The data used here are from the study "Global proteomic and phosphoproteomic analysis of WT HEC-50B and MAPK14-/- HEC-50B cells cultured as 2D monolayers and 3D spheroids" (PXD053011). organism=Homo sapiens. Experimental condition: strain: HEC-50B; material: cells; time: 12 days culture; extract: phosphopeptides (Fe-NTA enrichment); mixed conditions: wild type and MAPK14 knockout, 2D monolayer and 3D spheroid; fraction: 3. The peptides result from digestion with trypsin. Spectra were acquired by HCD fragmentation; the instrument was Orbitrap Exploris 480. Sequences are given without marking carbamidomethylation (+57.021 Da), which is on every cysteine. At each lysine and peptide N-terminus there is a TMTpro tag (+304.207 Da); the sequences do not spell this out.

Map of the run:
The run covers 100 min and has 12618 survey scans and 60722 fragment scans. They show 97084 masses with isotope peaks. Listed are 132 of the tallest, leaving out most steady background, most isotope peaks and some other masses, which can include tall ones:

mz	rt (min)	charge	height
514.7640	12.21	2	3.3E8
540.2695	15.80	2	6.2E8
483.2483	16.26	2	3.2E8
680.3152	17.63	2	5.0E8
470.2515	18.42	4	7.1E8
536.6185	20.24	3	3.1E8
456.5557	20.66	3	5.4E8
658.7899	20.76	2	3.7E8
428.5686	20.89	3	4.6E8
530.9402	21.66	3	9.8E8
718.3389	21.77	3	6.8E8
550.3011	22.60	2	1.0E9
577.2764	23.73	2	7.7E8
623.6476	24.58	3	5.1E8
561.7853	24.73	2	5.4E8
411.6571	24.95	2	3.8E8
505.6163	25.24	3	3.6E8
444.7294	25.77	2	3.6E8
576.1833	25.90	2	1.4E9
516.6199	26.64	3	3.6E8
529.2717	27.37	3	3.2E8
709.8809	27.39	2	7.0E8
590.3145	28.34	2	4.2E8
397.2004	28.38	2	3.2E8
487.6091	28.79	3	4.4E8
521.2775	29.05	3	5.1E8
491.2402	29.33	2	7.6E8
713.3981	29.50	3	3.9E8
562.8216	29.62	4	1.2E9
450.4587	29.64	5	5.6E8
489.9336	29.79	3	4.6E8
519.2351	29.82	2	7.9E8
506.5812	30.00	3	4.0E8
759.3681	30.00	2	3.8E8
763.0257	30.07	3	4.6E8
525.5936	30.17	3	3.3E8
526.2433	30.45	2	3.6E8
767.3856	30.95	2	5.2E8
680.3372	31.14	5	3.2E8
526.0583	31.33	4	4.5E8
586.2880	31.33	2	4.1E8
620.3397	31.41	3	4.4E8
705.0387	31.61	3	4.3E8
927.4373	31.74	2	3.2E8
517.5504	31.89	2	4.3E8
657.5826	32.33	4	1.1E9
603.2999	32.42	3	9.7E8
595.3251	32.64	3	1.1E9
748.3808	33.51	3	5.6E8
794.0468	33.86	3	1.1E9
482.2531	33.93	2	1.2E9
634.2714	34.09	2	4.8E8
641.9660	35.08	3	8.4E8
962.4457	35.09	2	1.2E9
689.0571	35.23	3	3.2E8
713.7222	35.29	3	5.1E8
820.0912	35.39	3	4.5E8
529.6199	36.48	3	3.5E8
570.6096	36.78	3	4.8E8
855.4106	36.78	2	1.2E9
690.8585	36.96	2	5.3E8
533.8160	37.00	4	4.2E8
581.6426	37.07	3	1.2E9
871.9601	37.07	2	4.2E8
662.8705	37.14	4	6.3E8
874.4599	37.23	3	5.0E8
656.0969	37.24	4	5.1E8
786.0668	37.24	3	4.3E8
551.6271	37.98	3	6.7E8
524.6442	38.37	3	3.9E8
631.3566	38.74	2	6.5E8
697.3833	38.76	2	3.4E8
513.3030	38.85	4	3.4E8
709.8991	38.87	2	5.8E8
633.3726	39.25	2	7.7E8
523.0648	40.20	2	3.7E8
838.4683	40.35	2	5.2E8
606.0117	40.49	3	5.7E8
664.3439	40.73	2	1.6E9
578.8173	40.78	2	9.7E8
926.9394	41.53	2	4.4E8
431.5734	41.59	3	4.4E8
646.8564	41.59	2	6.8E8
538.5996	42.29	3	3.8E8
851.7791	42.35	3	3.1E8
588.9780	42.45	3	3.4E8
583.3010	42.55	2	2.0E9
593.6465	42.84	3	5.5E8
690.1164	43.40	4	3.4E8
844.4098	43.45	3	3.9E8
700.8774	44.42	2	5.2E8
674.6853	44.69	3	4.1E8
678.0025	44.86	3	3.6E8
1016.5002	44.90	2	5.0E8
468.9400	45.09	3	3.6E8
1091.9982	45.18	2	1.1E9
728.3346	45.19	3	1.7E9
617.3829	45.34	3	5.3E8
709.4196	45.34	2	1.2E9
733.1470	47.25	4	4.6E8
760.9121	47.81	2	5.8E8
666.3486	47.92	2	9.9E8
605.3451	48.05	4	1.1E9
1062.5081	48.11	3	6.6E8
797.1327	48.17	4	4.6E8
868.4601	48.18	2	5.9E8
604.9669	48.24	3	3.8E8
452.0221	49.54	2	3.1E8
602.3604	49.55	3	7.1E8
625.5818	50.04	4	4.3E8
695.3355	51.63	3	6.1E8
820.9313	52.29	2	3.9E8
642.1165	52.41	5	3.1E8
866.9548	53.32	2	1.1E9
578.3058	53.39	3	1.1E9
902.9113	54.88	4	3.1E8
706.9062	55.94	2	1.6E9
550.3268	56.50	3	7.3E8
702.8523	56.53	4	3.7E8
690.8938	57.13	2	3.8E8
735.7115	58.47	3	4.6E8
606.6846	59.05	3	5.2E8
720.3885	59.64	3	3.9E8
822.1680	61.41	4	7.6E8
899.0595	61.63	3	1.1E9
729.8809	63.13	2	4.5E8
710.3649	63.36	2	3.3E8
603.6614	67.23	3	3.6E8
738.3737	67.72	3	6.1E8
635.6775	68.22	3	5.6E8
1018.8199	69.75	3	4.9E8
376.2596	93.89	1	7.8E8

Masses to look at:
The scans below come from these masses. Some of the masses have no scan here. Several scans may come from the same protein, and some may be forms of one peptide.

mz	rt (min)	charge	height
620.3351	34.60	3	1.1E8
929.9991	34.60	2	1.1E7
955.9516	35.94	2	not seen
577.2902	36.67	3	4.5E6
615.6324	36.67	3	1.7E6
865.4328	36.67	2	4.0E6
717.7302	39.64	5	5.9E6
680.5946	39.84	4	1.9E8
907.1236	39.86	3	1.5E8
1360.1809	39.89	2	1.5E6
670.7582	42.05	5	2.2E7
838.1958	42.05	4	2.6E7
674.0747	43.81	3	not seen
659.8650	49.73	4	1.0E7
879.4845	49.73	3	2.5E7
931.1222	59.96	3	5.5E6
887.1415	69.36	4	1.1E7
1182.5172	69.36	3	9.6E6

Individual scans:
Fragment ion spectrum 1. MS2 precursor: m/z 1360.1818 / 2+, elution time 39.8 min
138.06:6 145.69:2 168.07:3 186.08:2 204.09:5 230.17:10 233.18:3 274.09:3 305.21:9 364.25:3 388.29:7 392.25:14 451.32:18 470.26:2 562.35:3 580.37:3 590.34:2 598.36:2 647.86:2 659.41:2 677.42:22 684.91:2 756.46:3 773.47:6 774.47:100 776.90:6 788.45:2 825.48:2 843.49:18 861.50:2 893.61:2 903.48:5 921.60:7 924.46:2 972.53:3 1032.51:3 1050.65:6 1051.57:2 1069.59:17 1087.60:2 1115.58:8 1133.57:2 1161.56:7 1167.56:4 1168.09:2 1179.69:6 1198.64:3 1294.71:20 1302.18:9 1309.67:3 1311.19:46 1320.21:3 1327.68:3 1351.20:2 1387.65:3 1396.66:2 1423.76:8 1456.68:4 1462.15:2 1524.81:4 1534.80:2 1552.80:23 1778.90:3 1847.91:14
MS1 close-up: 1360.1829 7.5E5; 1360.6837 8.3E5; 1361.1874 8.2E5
What each peak is: intact tag = 305.21; a1 = 364.25; b1 = 392.25; y1 = 451.32; y2-H2O = 562.35; y2 = 580.37; y3-H2O = 659.41; y3 = 677.42; y4-H2O = 756.46; y4 = 774.47; b8++ = 776.90; int PKEE = 788.45; y5-H3PO4 = 843.49; a3 = 893.61; int PKEED = 903.48; b3 = 921.60; b11-H3PO4++ = 924.46; y6-H3PO4 = 972.53; int PKEEDE = 1032.51; b4 = 1050.65; y7-H3PO4 = 1069.59; y14-H3PO4++ = 1115.58; y7 = 1167.56; b5 = 1179.69; b6 = 1294.71; prec-H3PO4++ = 1311.19; y9-H3PO4 = 1327.68; b7 = 1423.76; a8 = 1524.81; b8-H2O = 1534.80; b8 = 1552.80; b10 = 1778.90; b11-H3PO4 = 1847.91
Possible sequences:
  SPKEEDEEPES(+79.97)PPEK: near certain
From: Nuclear ubiquitous casein and cyclin-dependent kinase substrate 1 (NUCKS1, Q9H1E3)

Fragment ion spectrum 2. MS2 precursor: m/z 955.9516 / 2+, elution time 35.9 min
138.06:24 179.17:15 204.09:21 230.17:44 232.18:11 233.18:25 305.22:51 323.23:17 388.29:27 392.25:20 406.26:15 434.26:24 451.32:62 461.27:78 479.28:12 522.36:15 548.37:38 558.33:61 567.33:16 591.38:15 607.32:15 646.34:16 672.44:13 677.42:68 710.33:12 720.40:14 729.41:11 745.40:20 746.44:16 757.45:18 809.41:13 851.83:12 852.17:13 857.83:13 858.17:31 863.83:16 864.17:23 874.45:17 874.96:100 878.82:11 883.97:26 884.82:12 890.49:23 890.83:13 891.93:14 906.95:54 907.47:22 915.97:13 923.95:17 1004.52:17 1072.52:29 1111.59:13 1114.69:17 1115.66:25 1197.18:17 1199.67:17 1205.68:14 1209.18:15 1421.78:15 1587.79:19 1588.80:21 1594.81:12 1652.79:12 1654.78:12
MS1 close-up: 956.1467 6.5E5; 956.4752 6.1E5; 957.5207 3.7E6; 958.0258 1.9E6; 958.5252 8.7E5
What each peak is: intact tag = 305.22; a1 = 406.26; b1 = 434.26; y1 = 451.32; b3-CH4SO = 646.34; y3 = 677.42; b3 = 710.33; b4-CH4SO = 745.40; y4-H3PO4 = 746.44; b4 = 809.41; b5-CH4SO = 874.45; prec-CH4SO++ = 923.95; y6-H3PO4 = 1004.52
Possible sequences:
  EM(+15.99)EVEES(+79.97)PEK: near certain
From: Formin-binding protein 4 (FNBP4, Q8N3X1)

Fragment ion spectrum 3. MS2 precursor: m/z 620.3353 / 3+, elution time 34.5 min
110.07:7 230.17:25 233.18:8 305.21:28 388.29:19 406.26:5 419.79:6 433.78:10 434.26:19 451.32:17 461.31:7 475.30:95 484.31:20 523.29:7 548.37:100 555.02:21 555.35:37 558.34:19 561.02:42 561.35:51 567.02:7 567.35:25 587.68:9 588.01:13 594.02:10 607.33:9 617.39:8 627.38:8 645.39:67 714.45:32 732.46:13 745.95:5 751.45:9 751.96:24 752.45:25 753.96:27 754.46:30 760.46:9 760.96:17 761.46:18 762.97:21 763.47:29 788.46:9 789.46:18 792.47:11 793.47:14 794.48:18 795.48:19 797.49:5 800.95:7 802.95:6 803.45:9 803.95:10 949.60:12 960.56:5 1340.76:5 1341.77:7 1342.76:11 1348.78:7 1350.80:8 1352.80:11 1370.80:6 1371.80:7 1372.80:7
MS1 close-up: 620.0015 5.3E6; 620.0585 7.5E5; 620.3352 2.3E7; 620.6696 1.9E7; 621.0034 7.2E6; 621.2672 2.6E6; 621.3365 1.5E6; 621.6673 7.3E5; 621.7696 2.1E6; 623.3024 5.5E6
What each peak is: intact tag = 305.21; a1 = 406.26; b2++ = 433.78; b1 = 434.26; y1 = 451.32; b3-H3PO4++ = 475.30; y2 = 548.37; prec-H3PO4+++ = 587.68; prec-H3PO4+++ iso1 = 588.01; b5-H3PO4++ = 607.33; y3-H3PO4 = 617.39; y4-H3PO4 = 714.45; b3-H3PO4 = 949.60
Possible sequences:
  EKT(+79.97)PS(+79.97)PK: near certain
From: Nuclear ubiquitous casein and cyclin-dependent kinase substrate 1 (NUCKS1, Q9H1E3)

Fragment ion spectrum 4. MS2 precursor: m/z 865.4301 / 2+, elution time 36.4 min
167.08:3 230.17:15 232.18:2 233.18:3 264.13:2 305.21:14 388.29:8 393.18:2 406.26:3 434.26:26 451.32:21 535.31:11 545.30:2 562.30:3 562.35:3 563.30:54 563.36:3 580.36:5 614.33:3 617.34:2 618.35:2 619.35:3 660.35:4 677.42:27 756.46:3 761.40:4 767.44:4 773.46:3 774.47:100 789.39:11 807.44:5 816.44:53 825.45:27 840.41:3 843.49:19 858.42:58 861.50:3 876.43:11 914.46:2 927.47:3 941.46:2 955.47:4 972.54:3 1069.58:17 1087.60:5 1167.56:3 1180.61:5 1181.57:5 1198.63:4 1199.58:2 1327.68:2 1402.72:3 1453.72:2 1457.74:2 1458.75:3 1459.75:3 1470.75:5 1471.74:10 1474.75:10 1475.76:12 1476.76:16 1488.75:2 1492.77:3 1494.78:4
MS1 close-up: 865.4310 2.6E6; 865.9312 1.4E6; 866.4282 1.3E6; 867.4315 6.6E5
Relative to scan 1, the neutral mass is about 989.50 Da lighter. The peaks in common include that scan's y1, y2, y3, y4 and y7. Moved by the same mass: that scan's b7 to 434.26 (b1 here), b8 to 563.30 (b2 here), b10 to 789.39 (b4 here).
What each peak is: intact tag = 305.21; a1 = 406.26; b1 = 434.26; y1 = 451.32; a2 = 535.31; y2-H2O = 562.35; b2 = 563.30; y2 = 580.36; b3 = 660.35; y3 = 677.42; y4-H2O = 756.46; a4 = 761.40; y4 = 774.47; b4 = 789.39; prec-H3PO4++ = 816.44; y5-H3PO4 = 843.49; b5-H3PO4 = 858.42; y5 = 941.46; b6-H3PO4 = 955.47; y6-H3PO4 = 972.54; y7-H3PO4 = 1069.58; y7 = 1167.56; b8-H3PO4 = 1181.57; y8-H3PO4 = 1198.63
Possible sequences:
  EEPES(+79.97)PPEK: near certain
From: Nuclear ubiquitous casein and cyclin-dependent kinase substrate 1 (NUCKS1, Q9H1E3)

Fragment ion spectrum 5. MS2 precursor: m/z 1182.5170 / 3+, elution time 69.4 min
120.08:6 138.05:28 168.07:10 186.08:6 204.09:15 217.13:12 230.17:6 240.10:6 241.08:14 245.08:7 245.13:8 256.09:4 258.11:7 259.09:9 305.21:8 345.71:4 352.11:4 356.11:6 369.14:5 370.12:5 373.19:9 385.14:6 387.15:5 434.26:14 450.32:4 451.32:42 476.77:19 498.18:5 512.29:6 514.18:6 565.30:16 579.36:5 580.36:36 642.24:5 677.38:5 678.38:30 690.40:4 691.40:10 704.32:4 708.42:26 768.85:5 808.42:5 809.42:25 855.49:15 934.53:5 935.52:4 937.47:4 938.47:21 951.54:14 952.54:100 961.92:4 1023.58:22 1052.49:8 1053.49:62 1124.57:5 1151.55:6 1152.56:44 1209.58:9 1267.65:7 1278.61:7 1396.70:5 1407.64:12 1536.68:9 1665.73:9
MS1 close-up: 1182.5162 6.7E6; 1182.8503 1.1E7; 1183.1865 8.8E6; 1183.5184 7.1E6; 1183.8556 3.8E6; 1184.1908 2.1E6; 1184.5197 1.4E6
What each peak is: imm F = 120.08; int PF-CO = 217.13; int EQ-H2O = 240.10; int EE-H2O = 241.08; int ED = 245.08; int PF = 245.13; int EQ = 258.11; int EE = 259.09; intact tag = 305.21; y3-H2O++ = 345.71; int EEQ-H2O = 369.14; int PFQ = 373.19; int EEQ = 387.15; b1 = 434.26; y1 = 451.32; y5++ = 476.77; y6++ = 512.29; b2 = 565.30; y2 = 580.36; b3 = 678.38; y3-H2O = 690.40; y3-NH3 = 691.40; y3 = 708.42; b4 = 809.42; y4 = 855.49; y5-H2O = 934.53; y5-NH3 = 935.52; b5 = 938.47; y5 = 952.54; y6 = 1023.58; b6 = 1053.49; a7 = 1124.57; b7 = 1152.56; b8 = 1209.58; y8 = 1267.65; b9-H3PO4 = 1278.61; y9 = 1396.70; b10-H3PO4 = 1407.64; b11-H3PO4 = 1536.68; b12-H3PO4 = 1665.73
Possible sequences:
  EMLMEDVGS(+79.97)EEEQEEEDEAPFQEK: near certain
From: Nuclear ubiquitous casein and cyclin-dependent kinase substrate 1 (NUCKS1, Q9H1E3)

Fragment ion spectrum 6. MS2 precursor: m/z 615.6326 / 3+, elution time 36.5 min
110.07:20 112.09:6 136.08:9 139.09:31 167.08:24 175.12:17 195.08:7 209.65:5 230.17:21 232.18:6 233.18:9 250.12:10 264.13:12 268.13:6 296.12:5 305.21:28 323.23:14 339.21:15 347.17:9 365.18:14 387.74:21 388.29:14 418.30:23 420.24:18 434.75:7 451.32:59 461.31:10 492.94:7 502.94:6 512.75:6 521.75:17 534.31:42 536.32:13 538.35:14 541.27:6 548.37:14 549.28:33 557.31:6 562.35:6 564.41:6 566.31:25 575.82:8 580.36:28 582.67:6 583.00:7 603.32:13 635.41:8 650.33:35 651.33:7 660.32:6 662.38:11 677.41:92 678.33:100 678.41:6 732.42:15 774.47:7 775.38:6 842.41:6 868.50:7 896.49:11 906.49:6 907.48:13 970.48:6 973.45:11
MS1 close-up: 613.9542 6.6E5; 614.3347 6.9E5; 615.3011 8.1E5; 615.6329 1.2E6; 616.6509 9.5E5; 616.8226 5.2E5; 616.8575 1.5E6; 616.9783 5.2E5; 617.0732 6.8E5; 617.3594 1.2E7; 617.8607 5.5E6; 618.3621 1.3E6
Relative to scan 4, this peptide measures about 115.03 Da heavier. The two peak together, so the shorter may have broken off the longer in the ion source. Recurring here: scan 4's y1, y2, y3 and y4. Shifted by that mass: scan 4's b1 to 549.28 (b2 here), b2 to 678.33 (b3 here), b3 to 775.38 (b4 here).
What each peak is: intact tag = 305.21; y3++ = 339.21; y4++ = 387.74; b1 = 420.24; y1 = 451.32; b2 = 549.28; y2-H2O = 562.35; y2 = 580.36; a3 = 650.33; b3-H2O = 660.32; y3 = 677.41; b3 = 678.33; y4 = 774.47; b4 = 775.38; b6-H3PO4 = 973.45
Possible sequences:
  DEEPES(+79.97)PPEK: near certain
From: Nuclear ubiquitous casein and cyclin-dependent kinase substrate 1 (NUCKS1, Q9H1E3)

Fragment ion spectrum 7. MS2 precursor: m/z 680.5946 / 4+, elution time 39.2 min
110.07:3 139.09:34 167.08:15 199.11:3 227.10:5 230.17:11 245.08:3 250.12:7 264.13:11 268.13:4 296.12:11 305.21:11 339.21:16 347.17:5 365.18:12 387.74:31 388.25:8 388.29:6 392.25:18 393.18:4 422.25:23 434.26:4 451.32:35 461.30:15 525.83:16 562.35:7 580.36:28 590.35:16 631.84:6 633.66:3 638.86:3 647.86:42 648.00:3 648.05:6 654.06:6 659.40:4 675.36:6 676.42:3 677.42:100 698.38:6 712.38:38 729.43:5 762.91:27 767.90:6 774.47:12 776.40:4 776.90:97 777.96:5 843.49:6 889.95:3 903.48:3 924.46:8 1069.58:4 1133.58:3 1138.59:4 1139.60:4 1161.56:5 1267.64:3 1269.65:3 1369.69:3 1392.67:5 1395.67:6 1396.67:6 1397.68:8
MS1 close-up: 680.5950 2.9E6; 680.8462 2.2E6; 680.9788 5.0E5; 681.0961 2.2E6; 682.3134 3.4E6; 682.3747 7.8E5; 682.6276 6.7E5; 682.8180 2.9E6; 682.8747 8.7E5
The same neutral mass as scan 1, in a different charge state. Shared peaks include scan 1's b1, b8++, y1, y2, y3 and y4.
What each peak is: int EP-CO = 199.11; int EP = 227.10; int ED = 245.08; intact tag = 305.21; y3++ = 339.21; y4++ = 387.74; b1 = 392.25; y5-H3PO4++ = 422.25; y1 = 451.32; b3++ = 461.30; b4++ = 525.83; y2-H2O = 562.35; y2 = 580.36; b5++ = 590.35; b6-H2O++ = 638.86; b6++ = 647.86; y3-H2O = 659.40; y3 = 677.42; b7++ = 712.38; b8-H2O++ = 767.90; y4 = 774.47; b8++ = 776.90; y5-H3PO4 = 843.49; b10++ = 889.95; int PKEED = 903.48; b11-H3PO4++ = 924.46; y7-H3PO4 = 1069.58
Possible sequences:
  SPKEEDEEPES(+79.97)PPEK: near certain
From: Nuclear ubiquitous casein and cyclin-dependent kinase substrate 1 (NUCKS1, Q9H1E3)

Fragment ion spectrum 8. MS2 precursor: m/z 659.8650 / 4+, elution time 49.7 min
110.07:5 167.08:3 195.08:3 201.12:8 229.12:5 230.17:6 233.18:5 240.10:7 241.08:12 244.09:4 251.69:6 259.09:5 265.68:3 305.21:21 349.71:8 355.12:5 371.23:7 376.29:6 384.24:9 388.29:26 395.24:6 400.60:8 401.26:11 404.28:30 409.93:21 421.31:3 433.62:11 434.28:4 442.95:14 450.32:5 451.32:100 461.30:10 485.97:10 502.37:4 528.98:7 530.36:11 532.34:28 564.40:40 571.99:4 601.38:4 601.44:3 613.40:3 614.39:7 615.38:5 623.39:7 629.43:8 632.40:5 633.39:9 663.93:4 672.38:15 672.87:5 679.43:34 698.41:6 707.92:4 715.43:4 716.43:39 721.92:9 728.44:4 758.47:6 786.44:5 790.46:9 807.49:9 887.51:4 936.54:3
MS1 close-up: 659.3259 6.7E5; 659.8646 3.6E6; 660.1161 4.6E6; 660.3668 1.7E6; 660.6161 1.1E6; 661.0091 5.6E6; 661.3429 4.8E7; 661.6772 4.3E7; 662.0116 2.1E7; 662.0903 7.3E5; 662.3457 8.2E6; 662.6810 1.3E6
What each peak is: int VE-CO = 201.12; int VE = 229.12; int EE-H2O = 241.08; int QD = 244.09; int EE = 259.09; intact tag = 305.21; a1 = 376.29; y4-H2O++ = 395.24; b1 = 404.28; y1 = 451.32; int PK-CO = 502.37; int PK = 530.36; b2 = 532.34; y2 = 564.40; b3-H2O = 615.38; b6-H3PO4++ = 623.39; int PKV = 629.43; b3 = 633.39; b6++ = 672.38; y3 = 679.43; b4-H3PO4 = 716.43; b7++ = 721.92; int PKVE = 758.47; b8++ = 786.44; y4-NH3 = 790.46; y4 = 807.49; int PKVEE = 887.51; y5 = 936.54
Possible sequences:
  VQTT(+79.97)PKVEEEQDLK: very likely
From: Formin-binding protein 4 (FNBP4, Q8N3X1)

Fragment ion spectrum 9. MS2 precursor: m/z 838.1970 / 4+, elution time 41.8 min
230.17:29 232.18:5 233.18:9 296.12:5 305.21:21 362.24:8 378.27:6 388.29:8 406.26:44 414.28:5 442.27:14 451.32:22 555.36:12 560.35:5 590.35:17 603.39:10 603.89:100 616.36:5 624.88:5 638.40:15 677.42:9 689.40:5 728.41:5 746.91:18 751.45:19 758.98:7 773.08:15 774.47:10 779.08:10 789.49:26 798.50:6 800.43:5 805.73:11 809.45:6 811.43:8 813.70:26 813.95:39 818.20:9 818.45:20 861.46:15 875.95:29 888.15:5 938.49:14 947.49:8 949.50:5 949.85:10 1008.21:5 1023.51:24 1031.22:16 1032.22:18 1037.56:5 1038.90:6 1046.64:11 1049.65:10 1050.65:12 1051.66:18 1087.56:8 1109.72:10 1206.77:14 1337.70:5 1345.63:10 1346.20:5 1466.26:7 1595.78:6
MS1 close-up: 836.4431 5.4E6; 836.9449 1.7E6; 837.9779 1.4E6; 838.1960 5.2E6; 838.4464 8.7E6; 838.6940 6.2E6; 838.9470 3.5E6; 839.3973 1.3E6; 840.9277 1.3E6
What each peak is: intact tag = 305.21; a1 = 378.27; b1 = 406.26; y1 = 451.32; y4++ = 555.36; b5++ = 560.35; b3 = 590.35; y5++ = 603.89; b6-NH3++ = 616.36; b6++ = 624.88; y6-H3PO4++ = 638.40; b7++ = 689.40; b8++ = 746.91; y8-H3PO4++ = 751.45; y8++ = 800.43; b9++ = 811.43; prec-H3PO4++++ = 813.70; prec-H3PO4++++ iso1 = 813.95; b10++ = 875.95; b13-H3PO4++ = 1023.51; y4 = 1109.72; y5 = 1206.77
Possible sequences:
  TPSPKEEDEEPES(+79.97)PPEKK: near certain
From: Nuclear ubiquitous casein and cyclin-dependent kinase substrate 1 (NUCKS1, Q9H1E3)

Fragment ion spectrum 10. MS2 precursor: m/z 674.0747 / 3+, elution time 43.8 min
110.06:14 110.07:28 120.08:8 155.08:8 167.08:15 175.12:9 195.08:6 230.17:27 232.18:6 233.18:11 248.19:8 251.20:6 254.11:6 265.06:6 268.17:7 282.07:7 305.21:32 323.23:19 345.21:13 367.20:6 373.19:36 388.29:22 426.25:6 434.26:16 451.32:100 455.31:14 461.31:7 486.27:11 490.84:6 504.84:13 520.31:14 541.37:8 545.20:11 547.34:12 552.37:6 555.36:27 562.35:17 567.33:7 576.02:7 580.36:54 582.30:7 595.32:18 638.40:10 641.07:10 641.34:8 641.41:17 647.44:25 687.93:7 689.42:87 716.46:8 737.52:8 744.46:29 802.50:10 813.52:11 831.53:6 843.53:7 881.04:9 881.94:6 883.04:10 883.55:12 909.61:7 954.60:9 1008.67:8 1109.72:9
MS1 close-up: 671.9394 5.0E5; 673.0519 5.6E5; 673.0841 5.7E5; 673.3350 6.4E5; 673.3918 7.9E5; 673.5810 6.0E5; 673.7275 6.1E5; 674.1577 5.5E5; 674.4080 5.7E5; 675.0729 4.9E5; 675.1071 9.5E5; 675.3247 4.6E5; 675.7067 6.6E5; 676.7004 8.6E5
What each peak is: intact tag = 305.21; y1 = 451.32; b3++ = 455.31; b4++ = 504.84; b5++ = 555.36; b7-H3PO4++ = 638.40; prec-H3PO4+++ = 641.41; y3 = 647.44; y4-H3PO4 = 716.46; b1 = 737.52; y5-H3PO4 = 813.52; b3 = 909.61; b4 = 1008.67; b5 = 1109.72
Possible sequences:
  KATVTPS(+79.97)PVK: near certain
From: Nuclear ubiquitous casein and cyclin-dependent kinase substrate 1 (NUCKS1, Q9H1E3)

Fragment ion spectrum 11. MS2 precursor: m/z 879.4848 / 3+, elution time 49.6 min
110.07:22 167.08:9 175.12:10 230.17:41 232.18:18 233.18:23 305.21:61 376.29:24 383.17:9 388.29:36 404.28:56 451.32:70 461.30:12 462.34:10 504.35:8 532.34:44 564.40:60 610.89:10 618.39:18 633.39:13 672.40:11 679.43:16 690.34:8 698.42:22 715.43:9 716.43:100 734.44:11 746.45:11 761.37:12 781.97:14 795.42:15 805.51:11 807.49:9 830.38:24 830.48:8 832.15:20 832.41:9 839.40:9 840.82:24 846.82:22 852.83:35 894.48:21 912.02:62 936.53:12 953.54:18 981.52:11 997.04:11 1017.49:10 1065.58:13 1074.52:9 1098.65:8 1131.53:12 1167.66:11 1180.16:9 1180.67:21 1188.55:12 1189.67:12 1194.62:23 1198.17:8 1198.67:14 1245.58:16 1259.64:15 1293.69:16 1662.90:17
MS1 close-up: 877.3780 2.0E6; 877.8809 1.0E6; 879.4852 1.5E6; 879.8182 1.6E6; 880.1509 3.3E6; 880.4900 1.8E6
The same neutral mass as scan 8, at another charge and at about the same time. Shared peaks include scan 8's b1, b2, b3, y1, y2, y3, y4 and y5.
What each peak is: intact tag = 305.21; a1 = 376.29; b1 = 404.28; y1 = 451.32; a2 = 504.35; b2 = 532.34; y2 = 564.40; b3 = 633.39; y3 = 679.43; b4-H3PO4 = 716.43; y4 = 807.49; prec-H3PO4+++ = 846.82; y10++ = 912.02; y5 = 936.53; y11-H3PO4++ = 953.54; y6 = 1065.58; y7 = 1194.62; y8 = 1293.69
Possible sequences:
  VQTT(+79.97)PKVEEEQDLK: near certain
From: Formin-binding protein 4 (FNBP4, Q8N3X1)

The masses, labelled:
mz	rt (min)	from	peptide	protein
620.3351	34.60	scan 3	EKT(+79.97)PS(+79.97)PK	NUCKS1
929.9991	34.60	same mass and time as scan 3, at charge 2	EKT(+79.97)PS(+79.97)PK	NUCKS1
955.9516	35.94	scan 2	EM(+15.99)EVEES(+79.97)PEK	FNBP4
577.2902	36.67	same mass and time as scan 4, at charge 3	EEPES(+79.97)PPEK	NUCKS1
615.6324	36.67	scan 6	DEEPES(+79.97)PPEK	NUCKS1
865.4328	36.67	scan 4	EEPES(+79.97)PPEK	NUCKS1
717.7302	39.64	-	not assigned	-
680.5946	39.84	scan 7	SPKEEDEEPES(+79.97)PPEK	NUCKS1
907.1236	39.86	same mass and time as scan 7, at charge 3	SPKEEDEEPES(+79.97)PPEK	NUCKS1
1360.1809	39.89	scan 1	SPKEEDEEPES(+79.97)PPEK	NUCKS1
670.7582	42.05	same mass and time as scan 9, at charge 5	TPSPKEEDEEPES(+79.97)PPEKK	NUCKS1
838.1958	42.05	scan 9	TPSPKEEDEEPES(+79.97)PPEKK	NUCKS1
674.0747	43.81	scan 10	KATVTPS(+79.97)PVK	NUCKS1
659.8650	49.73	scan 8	VQTT(+79.97)PKVEEEQDLK	FNBP4
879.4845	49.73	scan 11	VQTT(+79.97)PKVEEEQDLK	FNBP4
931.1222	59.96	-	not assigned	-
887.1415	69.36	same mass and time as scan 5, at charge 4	EMLMEDVGS(+79.97)EEEQEEEDEAPFQEK	NUCKS1
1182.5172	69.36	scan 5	EMLMEDVGS(+79.97)EEEQEEEDEAPFQEK	NUCKS1

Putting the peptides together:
- Scans 1, 3, 4, 5, 6, 7, 9 and 10: 7 peptides of Nuclear ubiquitous casein and cyclin-dependent kinase substrate 1 (NUCKS1, Q9H1E3). These scans cover residues 105-128, 175-184 and 200-219 of its 243 residues.
- Scans 2, 8 and 11: 2 peptides of Formin-binding protein 4 (FNBP4, Q8N3X1). These scans cover residues 502-511 and 514-527 of its 1017 residues.